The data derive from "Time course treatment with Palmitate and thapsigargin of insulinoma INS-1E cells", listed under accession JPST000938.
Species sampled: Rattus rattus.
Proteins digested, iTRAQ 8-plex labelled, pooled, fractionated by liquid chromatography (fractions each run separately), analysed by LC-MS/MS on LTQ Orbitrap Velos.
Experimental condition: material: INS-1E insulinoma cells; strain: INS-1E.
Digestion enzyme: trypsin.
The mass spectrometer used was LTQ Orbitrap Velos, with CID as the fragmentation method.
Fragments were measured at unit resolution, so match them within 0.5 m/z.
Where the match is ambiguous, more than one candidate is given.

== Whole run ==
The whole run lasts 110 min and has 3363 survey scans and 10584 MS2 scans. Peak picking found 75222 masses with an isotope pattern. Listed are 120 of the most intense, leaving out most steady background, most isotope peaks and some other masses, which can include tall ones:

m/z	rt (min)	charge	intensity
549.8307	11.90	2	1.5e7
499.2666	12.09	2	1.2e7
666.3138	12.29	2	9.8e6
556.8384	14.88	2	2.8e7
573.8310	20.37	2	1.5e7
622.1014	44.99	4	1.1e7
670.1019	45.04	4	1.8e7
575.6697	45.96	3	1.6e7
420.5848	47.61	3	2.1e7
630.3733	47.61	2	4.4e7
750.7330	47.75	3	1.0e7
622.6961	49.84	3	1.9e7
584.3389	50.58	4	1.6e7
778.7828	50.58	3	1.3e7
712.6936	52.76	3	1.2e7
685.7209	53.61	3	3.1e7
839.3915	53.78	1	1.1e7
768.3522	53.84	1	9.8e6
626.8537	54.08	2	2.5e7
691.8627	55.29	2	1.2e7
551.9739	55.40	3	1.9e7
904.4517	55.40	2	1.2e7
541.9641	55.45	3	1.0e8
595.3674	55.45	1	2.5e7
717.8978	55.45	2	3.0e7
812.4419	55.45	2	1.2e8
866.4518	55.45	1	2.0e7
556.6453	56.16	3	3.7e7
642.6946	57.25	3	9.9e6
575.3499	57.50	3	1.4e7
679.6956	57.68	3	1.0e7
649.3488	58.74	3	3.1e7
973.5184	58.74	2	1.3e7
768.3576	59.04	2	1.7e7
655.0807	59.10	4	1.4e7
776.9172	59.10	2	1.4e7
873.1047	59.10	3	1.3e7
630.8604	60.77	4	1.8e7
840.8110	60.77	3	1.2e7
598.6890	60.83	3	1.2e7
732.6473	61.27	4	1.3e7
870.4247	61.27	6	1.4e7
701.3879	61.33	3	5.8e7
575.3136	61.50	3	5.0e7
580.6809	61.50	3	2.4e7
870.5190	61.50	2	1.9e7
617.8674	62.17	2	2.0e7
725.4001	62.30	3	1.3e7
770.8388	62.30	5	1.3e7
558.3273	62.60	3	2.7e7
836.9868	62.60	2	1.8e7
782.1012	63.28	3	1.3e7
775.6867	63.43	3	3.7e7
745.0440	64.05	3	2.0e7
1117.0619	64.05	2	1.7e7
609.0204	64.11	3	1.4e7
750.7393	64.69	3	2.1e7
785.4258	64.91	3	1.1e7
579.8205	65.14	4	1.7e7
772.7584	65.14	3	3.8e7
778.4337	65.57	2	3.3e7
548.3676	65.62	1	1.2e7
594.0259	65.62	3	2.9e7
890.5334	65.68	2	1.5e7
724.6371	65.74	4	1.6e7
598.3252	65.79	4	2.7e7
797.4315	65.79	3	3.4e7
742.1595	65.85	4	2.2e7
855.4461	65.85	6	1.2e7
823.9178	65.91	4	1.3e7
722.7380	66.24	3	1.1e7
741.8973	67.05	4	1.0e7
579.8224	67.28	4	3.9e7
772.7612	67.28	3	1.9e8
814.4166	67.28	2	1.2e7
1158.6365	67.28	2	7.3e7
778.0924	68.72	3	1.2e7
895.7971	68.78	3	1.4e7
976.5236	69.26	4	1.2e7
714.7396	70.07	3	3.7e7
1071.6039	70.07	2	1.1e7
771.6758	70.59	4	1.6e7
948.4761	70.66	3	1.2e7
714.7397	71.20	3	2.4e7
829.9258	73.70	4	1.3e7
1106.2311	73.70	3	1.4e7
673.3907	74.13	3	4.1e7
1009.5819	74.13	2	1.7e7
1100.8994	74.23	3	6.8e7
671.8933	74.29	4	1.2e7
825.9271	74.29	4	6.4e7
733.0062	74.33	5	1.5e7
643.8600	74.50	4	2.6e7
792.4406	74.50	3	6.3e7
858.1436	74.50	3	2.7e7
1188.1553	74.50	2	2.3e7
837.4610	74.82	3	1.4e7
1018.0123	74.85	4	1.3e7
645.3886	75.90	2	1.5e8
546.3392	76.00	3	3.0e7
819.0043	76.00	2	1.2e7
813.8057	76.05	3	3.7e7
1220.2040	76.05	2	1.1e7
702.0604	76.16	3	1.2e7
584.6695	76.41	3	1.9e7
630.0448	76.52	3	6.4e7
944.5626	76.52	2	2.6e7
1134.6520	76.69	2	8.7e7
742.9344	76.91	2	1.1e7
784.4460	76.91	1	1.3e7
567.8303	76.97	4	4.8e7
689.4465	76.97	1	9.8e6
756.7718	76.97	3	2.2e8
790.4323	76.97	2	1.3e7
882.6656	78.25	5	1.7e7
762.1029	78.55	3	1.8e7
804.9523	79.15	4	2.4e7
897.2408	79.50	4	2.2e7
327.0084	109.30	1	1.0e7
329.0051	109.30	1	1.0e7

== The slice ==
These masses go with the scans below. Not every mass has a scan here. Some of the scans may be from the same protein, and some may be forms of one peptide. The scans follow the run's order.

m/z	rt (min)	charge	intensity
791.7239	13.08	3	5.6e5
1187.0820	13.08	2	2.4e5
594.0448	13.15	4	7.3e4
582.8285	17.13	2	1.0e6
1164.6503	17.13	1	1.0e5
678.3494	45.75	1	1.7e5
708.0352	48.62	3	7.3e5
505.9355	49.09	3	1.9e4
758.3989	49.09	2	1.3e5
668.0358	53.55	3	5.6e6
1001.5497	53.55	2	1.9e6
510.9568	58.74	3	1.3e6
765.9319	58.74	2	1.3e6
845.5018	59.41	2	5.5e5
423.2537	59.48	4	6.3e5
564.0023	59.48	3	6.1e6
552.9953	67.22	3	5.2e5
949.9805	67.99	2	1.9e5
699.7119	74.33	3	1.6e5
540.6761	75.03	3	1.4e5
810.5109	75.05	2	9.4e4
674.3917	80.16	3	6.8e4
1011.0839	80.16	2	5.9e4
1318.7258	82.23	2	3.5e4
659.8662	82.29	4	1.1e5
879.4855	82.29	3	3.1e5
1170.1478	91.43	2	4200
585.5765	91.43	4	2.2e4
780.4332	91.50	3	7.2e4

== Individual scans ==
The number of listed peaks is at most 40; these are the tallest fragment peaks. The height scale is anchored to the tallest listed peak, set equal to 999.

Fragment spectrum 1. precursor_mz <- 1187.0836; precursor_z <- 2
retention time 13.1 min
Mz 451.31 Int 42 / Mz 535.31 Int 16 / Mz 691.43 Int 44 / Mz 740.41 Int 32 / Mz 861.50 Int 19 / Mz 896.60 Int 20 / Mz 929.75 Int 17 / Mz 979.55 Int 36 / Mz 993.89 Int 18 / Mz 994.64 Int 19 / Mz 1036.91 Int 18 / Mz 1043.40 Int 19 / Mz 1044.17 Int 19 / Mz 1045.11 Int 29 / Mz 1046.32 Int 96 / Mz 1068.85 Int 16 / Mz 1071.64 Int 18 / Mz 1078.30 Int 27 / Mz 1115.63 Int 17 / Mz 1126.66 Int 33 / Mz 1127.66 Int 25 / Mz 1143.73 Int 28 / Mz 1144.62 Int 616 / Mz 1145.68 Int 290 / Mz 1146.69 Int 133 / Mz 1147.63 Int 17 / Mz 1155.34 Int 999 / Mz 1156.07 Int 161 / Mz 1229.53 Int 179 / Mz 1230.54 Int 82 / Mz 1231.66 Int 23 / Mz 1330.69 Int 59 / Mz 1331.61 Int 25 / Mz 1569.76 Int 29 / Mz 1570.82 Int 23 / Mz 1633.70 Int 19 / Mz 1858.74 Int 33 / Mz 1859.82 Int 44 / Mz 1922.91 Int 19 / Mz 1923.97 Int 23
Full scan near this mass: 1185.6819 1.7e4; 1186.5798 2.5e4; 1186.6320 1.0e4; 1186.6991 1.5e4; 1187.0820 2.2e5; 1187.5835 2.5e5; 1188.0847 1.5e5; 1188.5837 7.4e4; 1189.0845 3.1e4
Call: [iTRAQ8plex]-TERPSGPDGEM[Oxidation]GVC[Carbamidomethyl]EK[iTRAQ8plex] (prob. 90%)
Source protein: RING-type E3 ubiquitin transferase (Trim27, A0A0G2K8V4, Rattus norvegicus)
Interpreted peaks: y1+ 451.31, b2+ 535.31, b3+ 691.43, y3+ 740.41, y5+ 896.60, b8-H2O+ 1126.66, b8+ 1144.62, b8+ M+1 1145.68, y8+ 1229.53, y8+ M+1 1230.54, b10+ 1330.69, b10+ M+1 1331.61, b13+ 1633.70, b15+ 1922.91, b15+ M+1 1923.97

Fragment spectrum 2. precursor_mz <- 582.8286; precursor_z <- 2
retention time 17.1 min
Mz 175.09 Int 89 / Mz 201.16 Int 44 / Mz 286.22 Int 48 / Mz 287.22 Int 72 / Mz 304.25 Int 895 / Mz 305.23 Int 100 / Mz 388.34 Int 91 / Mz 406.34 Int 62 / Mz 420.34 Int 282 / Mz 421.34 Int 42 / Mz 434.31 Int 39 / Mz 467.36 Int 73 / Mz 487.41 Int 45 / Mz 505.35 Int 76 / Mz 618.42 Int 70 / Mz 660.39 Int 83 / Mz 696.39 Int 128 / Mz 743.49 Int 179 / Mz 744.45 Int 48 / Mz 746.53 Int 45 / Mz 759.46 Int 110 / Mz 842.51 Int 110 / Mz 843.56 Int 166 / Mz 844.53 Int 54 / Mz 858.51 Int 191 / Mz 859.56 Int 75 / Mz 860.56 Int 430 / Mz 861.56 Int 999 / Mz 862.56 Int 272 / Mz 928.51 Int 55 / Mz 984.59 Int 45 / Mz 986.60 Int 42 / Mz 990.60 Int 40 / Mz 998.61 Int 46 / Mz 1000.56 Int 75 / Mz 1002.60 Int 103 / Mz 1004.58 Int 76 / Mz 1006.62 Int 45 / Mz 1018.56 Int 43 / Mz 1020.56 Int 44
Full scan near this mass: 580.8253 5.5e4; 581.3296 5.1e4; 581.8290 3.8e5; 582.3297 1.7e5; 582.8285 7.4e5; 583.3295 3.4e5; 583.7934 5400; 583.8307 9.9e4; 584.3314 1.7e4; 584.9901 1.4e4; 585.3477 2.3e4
Call: [iTRAQ8plex]-TVLQDER (prob. 99%)
Source protein: Nucleoporin NUP188 (Nup188, F1LRC6, Rattus norvegicus)
Interpreted peaks: y1+ 175.09, y2-H2O+ 286.22, y2-NH3+ 287.22, y2+ 304.25, b1+ 406.34, b2-H2O+ 487.41, b2+ 505.35, b3+ 618.42, y5+ 660.39, b4+ 746.53, y6+ 759.46, b5-H2O+ 843.56, b5+ 861.56, b5+ M+1 862.56, b6+ 990.60

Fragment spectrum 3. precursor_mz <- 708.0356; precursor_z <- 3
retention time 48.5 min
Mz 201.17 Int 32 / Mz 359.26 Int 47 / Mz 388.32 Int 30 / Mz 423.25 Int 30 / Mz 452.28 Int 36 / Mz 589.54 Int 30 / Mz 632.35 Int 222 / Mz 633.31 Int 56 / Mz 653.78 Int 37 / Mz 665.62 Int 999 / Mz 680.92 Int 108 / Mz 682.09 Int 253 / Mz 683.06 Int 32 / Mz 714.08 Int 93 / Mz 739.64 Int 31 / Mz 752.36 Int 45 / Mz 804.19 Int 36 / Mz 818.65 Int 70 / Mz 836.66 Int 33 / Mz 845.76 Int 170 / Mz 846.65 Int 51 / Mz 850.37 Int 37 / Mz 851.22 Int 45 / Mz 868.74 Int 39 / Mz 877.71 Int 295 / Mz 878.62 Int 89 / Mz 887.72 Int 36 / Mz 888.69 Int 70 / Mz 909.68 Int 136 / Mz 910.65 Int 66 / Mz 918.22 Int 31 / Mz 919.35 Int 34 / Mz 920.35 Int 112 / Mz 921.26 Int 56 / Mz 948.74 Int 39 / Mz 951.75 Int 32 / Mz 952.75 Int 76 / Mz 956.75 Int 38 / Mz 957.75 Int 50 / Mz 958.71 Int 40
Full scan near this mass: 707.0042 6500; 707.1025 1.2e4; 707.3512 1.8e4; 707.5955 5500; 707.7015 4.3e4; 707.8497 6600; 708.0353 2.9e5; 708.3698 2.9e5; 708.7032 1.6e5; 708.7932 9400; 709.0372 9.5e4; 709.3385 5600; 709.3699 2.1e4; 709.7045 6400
Call: no confident match

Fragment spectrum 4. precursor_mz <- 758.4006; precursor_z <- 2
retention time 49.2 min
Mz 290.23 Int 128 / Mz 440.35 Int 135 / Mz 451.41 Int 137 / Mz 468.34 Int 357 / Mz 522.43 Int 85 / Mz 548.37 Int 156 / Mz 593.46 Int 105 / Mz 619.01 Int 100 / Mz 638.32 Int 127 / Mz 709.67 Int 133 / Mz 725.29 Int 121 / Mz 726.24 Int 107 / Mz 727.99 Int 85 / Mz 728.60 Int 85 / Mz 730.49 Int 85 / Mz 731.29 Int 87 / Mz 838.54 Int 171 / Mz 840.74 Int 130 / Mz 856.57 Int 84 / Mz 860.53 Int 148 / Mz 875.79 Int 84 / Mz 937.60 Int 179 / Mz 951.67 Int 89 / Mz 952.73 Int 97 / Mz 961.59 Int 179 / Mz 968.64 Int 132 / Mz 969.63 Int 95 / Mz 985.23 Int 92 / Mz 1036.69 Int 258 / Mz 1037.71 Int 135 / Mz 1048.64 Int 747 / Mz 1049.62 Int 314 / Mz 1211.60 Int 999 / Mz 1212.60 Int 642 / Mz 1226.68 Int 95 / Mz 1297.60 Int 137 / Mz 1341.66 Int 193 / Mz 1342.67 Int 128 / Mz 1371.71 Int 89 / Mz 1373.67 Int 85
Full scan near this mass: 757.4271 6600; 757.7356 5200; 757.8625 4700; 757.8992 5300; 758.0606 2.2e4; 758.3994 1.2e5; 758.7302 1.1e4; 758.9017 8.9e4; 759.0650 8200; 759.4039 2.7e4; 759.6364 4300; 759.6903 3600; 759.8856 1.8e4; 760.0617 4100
Call: [iTRAQ8plex]-YSTISLQEDR (prob. 99%)
Source protein: Hyccin PI4KA lipid kinase complex subunit 2 (Hycc2, A0ABK0LQQ4, Rattus norvegicus)
Interpreted peaks: y2+ 290.23, a1+ 440.35, b1+ 468.34, b3-H2O+ 638.32, y6-NH3+ 730.49, b5-H2O+ 838.54, b5+ 856.57, y7+ 860.53, b6-H2O+ 951.67, y8+ 961.59, b6+ 969.63, y9+ 1048.64, y9+ M+1 1049.62, b8+ 1226.68, b9+ 1341.66, b9+ M+1 1342.67

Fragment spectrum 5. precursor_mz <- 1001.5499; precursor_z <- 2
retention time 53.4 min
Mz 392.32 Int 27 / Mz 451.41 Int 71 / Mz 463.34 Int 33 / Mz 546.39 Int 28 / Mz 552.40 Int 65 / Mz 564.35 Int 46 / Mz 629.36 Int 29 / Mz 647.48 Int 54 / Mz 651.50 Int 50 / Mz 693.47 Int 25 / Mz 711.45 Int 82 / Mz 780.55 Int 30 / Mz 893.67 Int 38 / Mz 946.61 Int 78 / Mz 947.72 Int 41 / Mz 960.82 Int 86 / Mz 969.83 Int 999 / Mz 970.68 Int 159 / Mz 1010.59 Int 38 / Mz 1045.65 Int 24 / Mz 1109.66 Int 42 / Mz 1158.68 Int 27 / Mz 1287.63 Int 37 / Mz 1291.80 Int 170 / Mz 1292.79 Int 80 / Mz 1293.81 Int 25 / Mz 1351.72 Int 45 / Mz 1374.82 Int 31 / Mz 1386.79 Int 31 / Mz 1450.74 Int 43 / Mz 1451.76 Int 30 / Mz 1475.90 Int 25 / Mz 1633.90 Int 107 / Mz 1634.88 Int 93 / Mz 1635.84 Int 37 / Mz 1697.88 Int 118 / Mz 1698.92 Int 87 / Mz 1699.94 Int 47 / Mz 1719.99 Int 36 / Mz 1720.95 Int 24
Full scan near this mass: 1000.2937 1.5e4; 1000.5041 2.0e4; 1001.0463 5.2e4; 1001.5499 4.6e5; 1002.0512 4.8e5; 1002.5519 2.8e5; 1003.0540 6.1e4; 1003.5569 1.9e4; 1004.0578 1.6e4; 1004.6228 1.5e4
Call: [iTRAQ8plex]-SATM[Oxidation]PSDVLEVTK[iTRAQ8plex] (prob. 99%)
Source protein: RNA helicase (Eif4a1, F7F7A6, Rattus norvegicus)
Interpreted peaks: b1+ 392.32, y1+ 451.41, b2+ 463.34, b3-H2O+ 546.39, y2+ 552.40, b3+ 564.35, y3+ 651.50, b4-H2O+ 693.47, b4+ 711.45, y4+ 780.55, y5+ 893.67, b7+ 1010.59, b8+ 1109.66, y9+ 1291.80, y9+ M+1 1292.79, b10+ 1351.72, b11+ 1450.74, b11+ M+1 1451.76

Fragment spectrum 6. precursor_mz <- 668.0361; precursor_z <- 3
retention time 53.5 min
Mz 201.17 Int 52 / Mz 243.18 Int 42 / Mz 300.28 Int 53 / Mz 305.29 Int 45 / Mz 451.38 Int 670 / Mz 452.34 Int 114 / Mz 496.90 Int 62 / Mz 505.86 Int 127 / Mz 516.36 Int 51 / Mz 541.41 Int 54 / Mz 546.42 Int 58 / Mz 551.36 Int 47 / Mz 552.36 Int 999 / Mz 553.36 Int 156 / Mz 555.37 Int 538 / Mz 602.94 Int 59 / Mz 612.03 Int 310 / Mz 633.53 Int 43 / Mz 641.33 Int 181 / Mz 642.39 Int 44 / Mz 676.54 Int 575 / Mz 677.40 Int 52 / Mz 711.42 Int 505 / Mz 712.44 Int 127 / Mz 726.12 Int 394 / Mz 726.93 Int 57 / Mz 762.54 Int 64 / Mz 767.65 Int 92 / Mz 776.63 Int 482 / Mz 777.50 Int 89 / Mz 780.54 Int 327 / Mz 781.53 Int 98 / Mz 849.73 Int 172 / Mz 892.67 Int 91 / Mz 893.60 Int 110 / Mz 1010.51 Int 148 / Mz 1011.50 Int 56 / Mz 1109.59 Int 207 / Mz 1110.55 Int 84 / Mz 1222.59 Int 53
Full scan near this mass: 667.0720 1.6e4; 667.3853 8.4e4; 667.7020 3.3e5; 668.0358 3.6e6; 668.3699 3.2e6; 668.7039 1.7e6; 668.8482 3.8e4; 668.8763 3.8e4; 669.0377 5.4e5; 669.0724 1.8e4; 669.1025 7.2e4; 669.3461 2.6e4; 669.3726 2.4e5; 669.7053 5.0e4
Same neutral mass as scan 5, in a different charge state and at about the same time. Recurring here: that scan's b4+, b7+, b8+, y1+, y2+, y4+ and y5+.
Call: [iTRAQ8plex]-SATM[Oxidation]PSDVLEVTK[iTRAQ8plex] (prob. 85%) / [iTRAQ8plex]-SATMP[Oxidation]SDVLEVTK[iTRAQ8plex] (prob. 15%)
The doubt is over which residue is modified.
Source protein: RNA helicase (Eif4a1, F7F7A6, Rattus norvegicus)
Interpreted peaks for the leading candidate: y1+ 451.38, y1+ M+1 452.34, b7++ 505.86, y2+ 552.36, y2+ M+1 553.36, b8++ 555.37, b9-H2O++ 602.94, b9++ 612.03, y3-H2O+ 633.53, b10++ 676.54, b4+ 711.42, b4+ M+1 712.44, b11++ 726.12, y4-H2O+ 762.54, b12-H2O++ 767.65, b12++ 776.63, y4+ 780.54, y4+ M+1 781.53, y5+ 893.60, b7+ 1010.51, b7+ M+1 1011.50, b8+ 1109.59, b8+ M+1 1110.55, b9+ 1222.59

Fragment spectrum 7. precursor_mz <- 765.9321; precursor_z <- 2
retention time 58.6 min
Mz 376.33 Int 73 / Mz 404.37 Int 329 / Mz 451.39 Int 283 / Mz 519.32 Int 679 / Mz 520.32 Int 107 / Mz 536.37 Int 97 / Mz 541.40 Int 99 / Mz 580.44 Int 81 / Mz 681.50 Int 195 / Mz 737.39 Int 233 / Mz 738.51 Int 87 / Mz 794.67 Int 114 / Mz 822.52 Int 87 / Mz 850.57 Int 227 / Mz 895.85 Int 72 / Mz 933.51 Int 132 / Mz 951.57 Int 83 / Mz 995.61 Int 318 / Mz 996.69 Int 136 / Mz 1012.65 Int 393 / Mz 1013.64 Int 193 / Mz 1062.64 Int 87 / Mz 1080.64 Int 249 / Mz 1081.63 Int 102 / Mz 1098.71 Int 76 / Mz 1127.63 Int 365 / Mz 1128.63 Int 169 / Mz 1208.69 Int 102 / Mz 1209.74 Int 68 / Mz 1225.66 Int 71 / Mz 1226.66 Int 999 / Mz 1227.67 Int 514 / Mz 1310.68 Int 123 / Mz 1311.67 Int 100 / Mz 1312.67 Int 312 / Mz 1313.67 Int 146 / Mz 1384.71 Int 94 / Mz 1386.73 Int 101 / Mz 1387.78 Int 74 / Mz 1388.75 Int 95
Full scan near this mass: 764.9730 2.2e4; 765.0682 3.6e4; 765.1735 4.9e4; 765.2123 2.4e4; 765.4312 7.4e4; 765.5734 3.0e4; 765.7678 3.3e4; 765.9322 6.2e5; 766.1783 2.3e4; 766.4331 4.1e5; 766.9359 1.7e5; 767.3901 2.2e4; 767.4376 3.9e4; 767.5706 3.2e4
Call: [iTRAQ8plex]-VDW[Dioxidation]LTEK[iTRAQ8plex] (prob. 90%)
Source protein: RNA helicase (Eif4a1, F7F7A6, Rattus norvegicus) (or a close relative)
Interpreted peaks: a1+ 376.33, b1+ 404.37, y1+ 451.39, b2+ 519.32, b2+ M+1 520.32, y2+ 580.44, y3+ 681.50, b3+ 737.39, b3+ M+1 738.51, y4+ 794.67, a4+ 822.52, b4+ 850.57, b5-H2O+ 933.51, b5+ 951.57, y5-NH3+ 995.61, y5-NH3+ M+1 996.69, y5+ 1012.65, y5+ M+1 1013.64, b6-H2O+ 1062.64, b6+ 1080.64, b6+ M+1 1081.63, y6+ 1127.63, y6+ M+1 1128.63

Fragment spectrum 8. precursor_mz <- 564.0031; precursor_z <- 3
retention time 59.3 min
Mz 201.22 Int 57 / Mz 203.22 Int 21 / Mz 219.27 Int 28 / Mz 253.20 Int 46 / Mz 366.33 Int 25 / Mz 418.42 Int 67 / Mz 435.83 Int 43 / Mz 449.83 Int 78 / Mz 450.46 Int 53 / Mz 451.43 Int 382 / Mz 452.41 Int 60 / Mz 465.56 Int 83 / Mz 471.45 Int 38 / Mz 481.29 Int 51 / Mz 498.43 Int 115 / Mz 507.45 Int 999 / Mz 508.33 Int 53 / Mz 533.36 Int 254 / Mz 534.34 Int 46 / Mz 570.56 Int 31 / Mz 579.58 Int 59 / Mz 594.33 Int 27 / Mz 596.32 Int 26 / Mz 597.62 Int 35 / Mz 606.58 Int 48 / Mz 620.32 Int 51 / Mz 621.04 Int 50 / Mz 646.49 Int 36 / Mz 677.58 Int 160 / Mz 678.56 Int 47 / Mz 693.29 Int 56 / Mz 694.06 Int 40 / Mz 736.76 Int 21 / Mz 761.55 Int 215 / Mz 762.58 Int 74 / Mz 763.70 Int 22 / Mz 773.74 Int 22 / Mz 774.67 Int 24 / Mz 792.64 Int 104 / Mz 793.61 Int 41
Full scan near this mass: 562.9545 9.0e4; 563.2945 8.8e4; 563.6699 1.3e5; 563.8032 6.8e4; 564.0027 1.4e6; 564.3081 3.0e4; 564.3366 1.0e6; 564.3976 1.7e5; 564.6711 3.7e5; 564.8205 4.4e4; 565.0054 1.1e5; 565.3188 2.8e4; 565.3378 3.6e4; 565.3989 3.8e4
Call: [iTRAQ8plex]-IDLDHDLIK[iTRAQ8plex] (prob. 99%)
Source protein: E3 ubiquitin/ISG15 ligase TRIM25 (Trim25, Q6P7B3, Rattus norvegicus)
Interpreted peaks: b1+ 418.42, b5++ 449.83, y1+ 451.43, y1+ M+1 452.41, y5++ 465.56, b6-H2O++ 498.43, b6++ 507.45, b2+ 533.36, b2+ M+1 534.34, y7++ 579.58, b3+ 646.49, y3+ 677.58, y3+ M+1 678.56, b4+ 761.55, b4+ M+1 762.58, y4+ 792.64, y4+ M+1 793.61

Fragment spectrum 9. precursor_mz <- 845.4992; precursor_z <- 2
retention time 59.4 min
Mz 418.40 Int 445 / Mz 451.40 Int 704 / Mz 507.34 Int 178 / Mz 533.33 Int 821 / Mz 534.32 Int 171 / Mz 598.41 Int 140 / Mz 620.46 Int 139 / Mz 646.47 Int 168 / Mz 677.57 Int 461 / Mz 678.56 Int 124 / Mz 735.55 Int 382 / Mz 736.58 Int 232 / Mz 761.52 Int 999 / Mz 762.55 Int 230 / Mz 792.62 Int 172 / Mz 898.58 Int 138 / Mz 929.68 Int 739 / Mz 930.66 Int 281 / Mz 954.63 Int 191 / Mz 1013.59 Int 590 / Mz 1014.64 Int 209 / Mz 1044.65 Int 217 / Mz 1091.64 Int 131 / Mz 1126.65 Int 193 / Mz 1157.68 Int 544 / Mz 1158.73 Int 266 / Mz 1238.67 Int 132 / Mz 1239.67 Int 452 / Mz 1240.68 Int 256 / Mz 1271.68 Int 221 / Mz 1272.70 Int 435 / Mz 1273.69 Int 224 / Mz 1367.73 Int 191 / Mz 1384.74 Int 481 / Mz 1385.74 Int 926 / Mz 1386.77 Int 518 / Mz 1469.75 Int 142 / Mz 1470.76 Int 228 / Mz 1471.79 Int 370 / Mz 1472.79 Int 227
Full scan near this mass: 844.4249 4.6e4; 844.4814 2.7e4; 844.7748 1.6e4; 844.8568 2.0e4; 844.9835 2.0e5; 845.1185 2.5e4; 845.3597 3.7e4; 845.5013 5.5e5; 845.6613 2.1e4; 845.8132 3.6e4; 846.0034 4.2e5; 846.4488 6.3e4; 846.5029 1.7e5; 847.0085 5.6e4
Same neutral mass as scan 8, in a different charge state and at about the same time. Shared peaks include scan 8's b1+, b2+, b3+, b4+, b6++, y1+, y3+ and y4+.
Call: [iTRAQ8plex]-IDLDHDLIK[iTRAQ8plex] (prob. 99%)
Source protein: E3 ubiquitin/ISG15 ligase TRIM25 (Trim25, Q6P7B3, Rattus norvegicus)
Interpreted peaks: b1+ 418.40, y1+ 451.40, b6++ 507.34, b2+ 533.33, b2+ M+1 534.32, b8++ 620.46, b3+ 646.47, y3+ 677.57, y3+ M+1 678.56, b4+ 761.52, b4+ M+1 762.55, y4+ 792.62, b5+ 898.58, y5+ 929.68, y5+ M+1 930.66, b6+ 1013.59, b6+ M+1 1014.64, y6+ 1044.65, b7+ 1126.65, y7+ 1157.68, y7+ M+1 1158.73, b8+ 1239.67, b8+ M+1 1240.68, y8+ 1272.70, y8+ M+1 1273.69

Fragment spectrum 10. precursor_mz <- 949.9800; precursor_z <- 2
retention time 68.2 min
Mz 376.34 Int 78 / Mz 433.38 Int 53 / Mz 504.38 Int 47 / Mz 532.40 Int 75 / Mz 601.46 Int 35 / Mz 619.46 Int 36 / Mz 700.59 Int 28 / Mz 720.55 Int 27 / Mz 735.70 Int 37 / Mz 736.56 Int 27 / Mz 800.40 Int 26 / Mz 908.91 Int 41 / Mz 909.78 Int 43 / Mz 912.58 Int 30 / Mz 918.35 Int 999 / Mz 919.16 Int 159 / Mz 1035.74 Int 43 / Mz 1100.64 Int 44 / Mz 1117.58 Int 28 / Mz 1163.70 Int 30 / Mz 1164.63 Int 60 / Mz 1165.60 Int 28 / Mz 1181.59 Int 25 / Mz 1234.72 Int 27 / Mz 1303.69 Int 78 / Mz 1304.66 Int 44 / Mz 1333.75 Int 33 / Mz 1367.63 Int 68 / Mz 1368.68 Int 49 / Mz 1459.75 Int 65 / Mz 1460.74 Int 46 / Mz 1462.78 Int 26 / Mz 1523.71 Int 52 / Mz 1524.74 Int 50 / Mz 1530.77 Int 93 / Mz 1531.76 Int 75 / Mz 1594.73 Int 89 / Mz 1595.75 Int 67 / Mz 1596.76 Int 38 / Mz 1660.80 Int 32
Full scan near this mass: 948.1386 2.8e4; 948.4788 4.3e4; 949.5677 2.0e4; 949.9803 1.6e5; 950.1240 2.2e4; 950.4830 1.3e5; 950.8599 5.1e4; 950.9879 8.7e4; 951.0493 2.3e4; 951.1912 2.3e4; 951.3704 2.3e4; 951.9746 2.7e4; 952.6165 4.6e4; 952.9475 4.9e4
Call: [iTRAQ8plex]-AGVSVW[Dioxidation]VQAVEM[Oxidation]DR (prob. 90%)
Source protein: StAR-related lipid transfer domain containing 10 (Stard10, Q5BJN1, Rattus norvegicus)
Interpreted peaks: b1+ 376.34, b2+ 433.38, a3+ 504.38, b3+ 532.40, b4-H2O+ 601.46, b4+ 619.46, b5-H2O+ 700.59, b6-H2O+ 918.35, b6-H2O+ M+1 919.16, b7+ 1035.74, y9-NH3+ 1164.63, y9-NH3+ M+1 1165.60, y9+ 1181.59, b9+ 1234.72, b10+ 1333.75, y11+ 1367.63, y11+ M+1 1368.68, b11+ 1462.78, y13+ 1523.71, y13+ M+1 1524.74

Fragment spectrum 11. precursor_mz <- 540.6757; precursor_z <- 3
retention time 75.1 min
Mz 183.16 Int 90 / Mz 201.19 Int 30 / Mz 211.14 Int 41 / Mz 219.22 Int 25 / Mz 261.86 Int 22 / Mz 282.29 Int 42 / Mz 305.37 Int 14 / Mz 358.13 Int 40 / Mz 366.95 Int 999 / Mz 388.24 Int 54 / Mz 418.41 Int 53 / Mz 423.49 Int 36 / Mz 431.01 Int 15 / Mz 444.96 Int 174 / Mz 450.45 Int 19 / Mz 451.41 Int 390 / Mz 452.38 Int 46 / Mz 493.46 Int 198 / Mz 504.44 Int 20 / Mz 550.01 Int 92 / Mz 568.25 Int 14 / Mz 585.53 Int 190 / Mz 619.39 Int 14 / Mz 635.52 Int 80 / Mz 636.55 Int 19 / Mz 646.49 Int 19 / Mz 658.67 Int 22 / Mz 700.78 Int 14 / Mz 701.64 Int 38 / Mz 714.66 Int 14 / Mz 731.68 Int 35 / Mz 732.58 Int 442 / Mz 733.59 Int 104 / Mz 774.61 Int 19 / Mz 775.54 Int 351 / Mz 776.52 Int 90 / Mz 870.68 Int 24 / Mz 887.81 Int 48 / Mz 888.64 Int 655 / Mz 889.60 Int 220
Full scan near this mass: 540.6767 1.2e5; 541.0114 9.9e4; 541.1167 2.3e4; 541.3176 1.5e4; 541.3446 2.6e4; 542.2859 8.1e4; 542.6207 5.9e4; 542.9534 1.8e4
Call: [iTRAQ8plex]-LLDELPIAK[iTRAQ8plex] (prob. 99%)
Source protein: Ankyrin repeat and SOCS box protein 7 (Asb7, A6JBQ8, Rattus norvegicus)
Interpreted peaks: y2++ 261.86, y4++ 366.95, b4++ 388.24, b1+ 418.41, y5++ 423.49, b5++ 444.96, y1+ 451.41, y1+ M+1 452.38, b6++ 493.46, b7++ 550.01, b8++ 585.53, y3+ 635.52, y3+ M+1 636.55, b3+ 646.49, y4+ 732.58, y4+ M+1 733.59, b4+ 775.54, b4+ M+1 776.52, b5-H2O+ 870.68, b5+ 888.64, b5+ M+1 889.60

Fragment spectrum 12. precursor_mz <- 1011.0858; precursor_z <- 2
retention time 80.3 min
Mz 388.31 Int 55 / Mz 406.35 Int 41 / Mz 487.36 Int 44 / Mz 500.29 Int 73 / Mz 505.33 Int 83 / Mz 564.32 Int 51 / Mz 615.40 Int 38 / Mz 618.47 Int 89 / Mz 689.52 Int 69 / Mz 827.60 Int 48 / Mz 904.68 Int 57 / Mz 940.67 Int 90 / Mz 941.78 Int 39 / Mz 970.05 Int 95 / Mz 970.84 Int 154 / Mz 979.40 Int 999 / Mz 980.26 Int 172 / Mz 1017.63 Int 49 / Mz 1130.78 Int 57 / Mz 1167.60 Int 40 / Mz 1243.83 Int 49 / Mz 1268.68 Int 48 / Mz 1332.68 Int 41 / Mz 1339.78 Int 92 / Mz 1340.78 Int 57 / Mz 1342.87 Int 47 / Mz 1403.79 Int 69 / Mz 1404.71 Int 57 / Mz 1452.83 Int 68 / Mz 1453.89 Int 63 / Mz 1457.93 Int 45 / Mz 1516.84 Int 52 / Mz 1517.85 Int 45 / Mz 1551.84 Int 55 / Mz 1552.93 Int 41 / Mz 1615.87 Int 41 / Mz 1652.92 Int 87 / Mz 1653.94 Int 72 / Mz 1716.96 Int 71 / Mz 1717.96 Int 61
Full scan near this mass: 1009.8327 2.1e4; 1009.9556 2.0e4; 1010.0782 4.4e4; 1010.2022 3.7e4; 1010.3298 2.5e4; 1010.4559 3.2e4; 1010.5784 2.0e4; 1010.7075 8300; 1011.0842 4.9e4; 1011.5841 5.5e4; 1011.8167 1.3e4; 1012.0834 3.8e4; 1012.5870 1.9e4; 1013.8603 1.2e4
Call: [iTRAQ8plex]-TVIATNILLVDEIM[Oxidation]R (prob. 99%)
Source protein: T-complex protein 1 subunit zeta (Cct6a, F7ELS2, Rattus norvegicus)
Interpreted peaks: b1+ 406.35, b2-H2O+ 487.36, b2+ 505.33, y4+ 564.32, b3+ 618.47, b4+ 689.52, b6+ 904.68, b7+ 1017.63, b8+ 1130.78, b9+ 1243.83, y11+ 1332.68, b10+ 1342.87, y12+ 1403.79, y12+ M+1 1404.71, b11+ 1457.93, y13+ 1516.84, y13+ M+1 1517.85, y14+ 1615.87

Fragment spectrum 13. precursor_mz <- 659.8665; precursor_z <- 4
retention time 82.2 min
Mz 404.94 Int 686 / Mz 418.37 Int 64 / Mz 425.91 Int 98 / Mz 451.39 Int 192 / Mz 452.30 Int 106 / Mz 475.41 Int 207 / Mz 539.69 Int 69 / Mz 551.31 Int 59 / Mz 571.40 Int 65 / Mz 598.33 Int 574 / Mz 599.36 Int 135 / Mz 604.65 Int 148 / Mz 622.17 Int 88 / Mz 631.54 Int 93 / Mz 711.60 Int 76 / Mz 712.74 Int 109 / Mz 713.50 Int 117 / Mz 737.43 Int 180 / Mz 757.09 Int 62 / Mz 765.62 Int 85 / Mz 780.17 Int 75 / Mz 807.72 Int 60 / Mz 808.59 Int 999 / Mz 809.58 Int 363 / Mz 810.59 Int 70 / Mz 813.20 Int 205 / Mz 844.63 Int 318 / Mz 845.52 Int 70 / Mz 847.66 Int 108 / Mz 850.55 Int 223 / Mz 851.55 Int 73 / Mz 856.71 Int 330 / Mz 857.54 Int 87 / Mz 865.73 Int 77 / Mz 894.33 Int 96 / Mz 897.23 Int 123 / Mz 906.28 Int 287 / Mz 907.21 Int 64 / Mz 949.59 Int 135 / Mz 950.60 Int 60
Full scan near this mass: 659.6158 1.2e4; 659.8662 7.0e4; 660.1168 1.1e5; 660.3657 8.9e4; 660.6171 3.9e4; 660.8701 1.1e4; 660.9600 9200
Call: [iTRAQ8plex]-M[Oxidation]VADLVENSYSISVPIFK[iTRAQ8plex] (prob. 99%)
Source protein: Vigilin (Hdlbp, Q9Z1A6, Rattus norvegicus)
Interpreted peaks: y4++ 404.94, b5++ 425.91, y1+ 451.39, b2+ 551.31, y2+ 598.33, y2+ M+1 599.36, b9-H2O++ 631.54, y3+ 711.60, b4+ 737.43, b11++ 765.62, y11++ 780.17, y4+ 808.59, y4+ M+1 809.58, b12-H2O++ 813.20, y12++ 844.63, b5+ 850.55, b5+ M+1 851.55, b13-H2O++ 856.71, b13++ 865.73, y13++ 894.33, b6+ 949.59

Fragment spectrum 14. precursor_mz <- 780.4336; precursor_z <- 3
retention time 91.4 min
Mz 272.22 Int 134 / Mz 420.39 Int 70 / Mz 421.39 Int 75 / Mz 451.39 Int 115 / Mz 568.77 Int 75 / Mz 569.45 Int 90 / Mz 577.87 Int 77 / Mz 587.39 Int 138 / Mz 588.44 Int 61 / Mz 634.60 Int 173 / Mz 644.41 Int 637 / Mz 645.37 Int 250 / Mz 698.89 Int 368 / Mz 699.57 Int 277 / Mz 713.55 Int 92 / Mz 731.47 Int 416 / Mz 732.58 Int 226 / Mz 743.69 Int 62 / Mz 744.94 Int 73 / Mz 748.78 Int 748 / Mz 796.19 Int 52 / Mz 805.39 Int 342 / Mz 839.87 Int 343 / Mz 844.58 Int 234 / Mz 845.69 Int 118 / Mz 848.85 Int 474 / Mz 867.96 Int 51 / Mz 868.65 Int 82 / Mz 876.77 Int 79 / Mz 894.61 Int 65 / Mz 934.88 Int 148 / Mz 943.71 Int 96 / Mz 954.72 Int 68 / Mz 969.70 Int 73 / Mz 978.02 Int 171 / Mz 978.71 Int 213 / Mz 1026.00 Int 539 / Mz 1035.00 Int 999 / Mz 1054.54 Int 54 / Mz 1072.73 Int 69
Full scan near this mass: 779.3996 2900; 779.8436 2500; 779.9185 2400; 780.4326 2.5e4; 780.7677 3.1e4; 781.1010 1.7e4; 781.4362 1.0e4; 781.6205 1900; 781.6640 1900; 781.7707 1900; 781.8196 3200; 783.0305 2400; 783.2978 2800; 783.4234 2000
Call: [iTRAQ8plex]-DGHNLISLLEVLSGDSLPR (prob. 99%)
Source protein: Plectin (Plec, P30427, Rattus norvegicus)
Interpreted peaks: y2+ 272.22, b1+ 420.39, b5++ 421.39, b8++ 577.87, y5+ 587.39, y5+ M+1 588.44, b9++ 634.60, y6+ 644.41, y6+ M+1 645.37, b10++ 698.89, y7+ 731.47, y7+ M+1 732.58, b11++ 748.78, b12-H2O++ 796.19, b12++ 805.39, y8+ 844.58, y8+ M+1 845.69, b13++ 848.85, b15++ 934.88, y9+ 943.71, b6+ 954.72, b16++ 978.02, b17++ 1035.00, y10-H2O+ 1054.54, y10+ 1072.73

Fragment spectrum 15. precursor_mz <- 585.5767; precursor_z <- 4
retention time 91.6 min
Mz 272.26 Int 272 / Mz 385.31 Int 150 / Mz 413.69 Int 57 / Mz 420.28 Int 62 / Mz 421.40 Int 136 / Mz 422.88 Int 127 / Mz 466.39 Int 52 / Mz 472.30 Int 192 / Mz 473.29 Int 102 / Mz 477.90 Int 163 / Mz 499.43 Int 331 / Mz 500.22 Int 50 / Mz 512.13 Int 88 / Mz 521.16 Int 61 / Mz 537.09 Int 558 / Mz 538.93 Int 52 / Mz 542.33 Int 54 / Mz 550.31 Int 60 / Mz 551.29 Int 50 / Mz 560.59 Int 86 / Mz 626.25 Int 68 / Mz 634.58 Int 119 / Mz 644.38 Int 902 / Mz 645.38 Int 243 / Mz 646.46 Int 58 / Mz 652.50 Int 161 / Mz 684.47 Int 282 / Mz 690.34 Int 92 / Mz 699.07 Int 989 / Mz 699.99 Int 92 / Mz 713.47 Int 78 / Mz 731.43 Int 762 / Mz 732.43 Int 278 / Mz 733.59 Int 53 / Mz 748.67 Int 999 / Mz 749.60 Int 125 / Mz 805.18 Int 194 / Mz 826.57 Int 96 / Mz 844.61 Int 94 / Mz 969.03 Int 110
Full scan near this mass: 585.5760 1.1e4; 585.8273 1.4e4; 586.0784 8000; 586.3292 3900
Same neutral mass as scan 14, at another charge and at about the same time. The peaks in common include that scan's b9++, b10++, b11++, b12++, y2+, y6+, y7+ and y8+.
Call: [iTRAQ8plex]-DGHNLISLLEVLSGDSLPR (prob. 99%)
Source protein: Plectin (Plec, P30427, Rattus norvegicus)
Interpreted peaks: y2+ 272.26, y3+ 385.31, b1+ 420.28, b5++ 421.40, y8++ 422.88, y4+ 472.30, b6++ 477.90, y10++ 537.09, b9++ 634.58, y6+ 644.38, y6+ M+1 645.38, y13-H2O++ 684.47, b10++ 699.07, y7-H2O+ 713.47, y7+ 731.43, y7+ M+1 732.43, b11++ 748.67, b12++ 805.18, y8-H2O+ 826.57, y8+ 844.61, b16-H2O++ 969.03

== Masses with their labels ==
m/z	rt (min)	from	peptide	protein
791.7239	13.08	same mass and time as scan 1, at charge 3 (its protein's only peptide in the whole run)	[iTRAQ8plex]-TERPSGPDGEM[Oxidation]GVC[Carbamidomethyl]EK[iTRAQ8plex]	Trim27 (rests on one peptide)
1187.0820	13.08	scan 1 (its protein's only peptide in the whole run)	[iTRAQ8plex]-TERPSGPDGEM[Oxidation]GVC[Carbamidomethyl]EK[iTRAQ8plex]	Trim27 (rests on one peptide)
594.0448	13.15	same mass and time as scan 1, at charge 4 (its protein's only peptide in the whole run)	[iTRAQ8plex]-TERPSGPDGEM[Oxidation]GVC[Carbamidomethyl]EK[iTRAQ8plex]	Trim27 (rests on one peptide)
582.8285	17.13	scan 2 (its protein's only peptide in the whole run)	[iTRAQ8plex]-TVLQDER	Nup188 (rests on one peptide)
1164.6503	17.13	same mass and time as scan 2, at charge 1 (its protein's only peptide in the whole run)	[iTRAQ8plex]-TVLQDER	Nup188 (rests on one peptide)
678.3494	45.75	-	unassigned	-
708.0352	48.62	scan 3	unassigned	-
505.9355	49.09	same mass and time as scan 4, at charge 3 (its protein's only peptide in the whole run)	[iTRAQ8plex]-YSTISLQEDR	Hycc2 (rests on one peptide)
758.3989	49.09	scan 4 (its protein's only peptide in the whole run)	[iTRAQ8plex]-YSTISLQEDR	Hycc2 (rests on one peptide)
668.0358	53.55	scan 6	[iTRAQ8plex]-SATM[Oxidation]PSDVLEVTK[iTRAQ8plex] (site uncertain)	Eif4a1
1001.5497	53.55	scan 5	[iTRAQ8plex]-SATM[Oxidation]PSDVLEVTK[iTRAQ8plex]	Eif4a1
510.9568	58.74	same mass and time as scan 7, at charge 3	[iTRAQ8plex]-VDW[Dioxidation]LTEK[iTRAQ8plex]	Eif4a1 (or a close relative)
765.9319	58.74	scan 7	[iTRAQ8plex]-VDW[Dioxidation]LTEK[iTRAQ8plex]	Eif4a1 (or a close relative)
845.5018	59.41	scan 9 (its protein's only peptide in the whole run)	[iTRAQ8plex]-IDLDHDLIK[iTRAQ8plex]	Trim25 (rests on one peptide)
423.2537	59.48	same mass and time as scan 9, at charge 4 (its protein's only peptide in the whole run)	[iTRAQ8plex]-IDLDHDLIK[iTRAQ8plex]	Trim25 (rests on one peptide)
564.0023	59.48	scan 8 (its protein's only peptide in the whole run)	[iTRAQ8plex]-IDLDHDLIK[iTRAQ8plex]	Trim25 (rests on one peptide)
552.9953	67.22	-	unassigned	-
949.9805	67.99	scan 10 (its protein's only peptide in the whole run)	[iTRAQ8plex]-AGVSVW[Dioxidation]VQAVEM[Oxidation]DR	Stard10 (rests on one peptide)
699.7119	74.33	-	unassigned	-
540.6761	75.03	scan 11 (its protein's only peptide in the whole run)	[iTRAQ8plex]-LLDELPIAK[iTRAQ8plex]	Asb7 (rests on one peptide)
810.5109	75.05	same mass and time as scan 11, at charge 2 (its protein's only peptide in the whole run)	[iTRAQ8plex]-LLDELPIAK[iTRAQ8plex]	Asb7 (rests on one peptide)
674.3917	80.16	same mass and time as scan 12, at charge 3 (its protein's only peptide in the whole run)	[iTRAQ8plex]-TVIATNILLVDEIM[Oxidation]R	Cct6a (rests on one peptide)
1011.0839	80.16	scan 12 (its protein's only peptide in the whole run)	[iTRAQ8plex]-TVIATNILLVDEIM[Oxidation]R	Cct6a (rests on one peptide)
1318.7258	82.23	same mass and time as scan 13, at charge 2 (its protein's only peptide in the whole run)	[iTRAQ8plex]-M[Oxidation]VADLVENSYSISVPIFK[iTRAQ8plex]	Hdlbp (rests on one peptide)
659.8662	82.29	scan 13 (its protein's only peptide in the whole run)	[iTRAQ8plex]-M[Oxidation]VADLVENSYSISVPIFK[iTRAQ8plex]	Hdlbp (rests on one peptide)
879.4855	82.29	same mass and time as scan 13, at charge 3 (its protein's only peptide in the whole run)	[iTRAQ8plex]-M[Oxidation]VADLVENSYSISVPIFK[iTRAQ8plex]	Hdlbp (rests on one peptide)
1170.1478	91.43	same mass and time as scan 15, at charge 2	[iTRAQ8plex]-DGHNLISLLEVLSGDSLPR	Plec
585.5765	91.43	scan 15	[iTRAQ8plex]-DGHNLISLLEVLSGDSLPR	Plec
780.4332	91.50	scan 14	[iTRAQ8plex]-DGHNLISLLEVLSGDSLPR	Plec

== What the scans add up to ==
- Scans 5, 6 and 7: 2 peptides of RNA helicase (Eif4a1, F7F7A6, Rattus norvegicus). These scans cover residues 218-230 and 290-296 of its 411 residues. 1 of the peptides could also come from a close relative.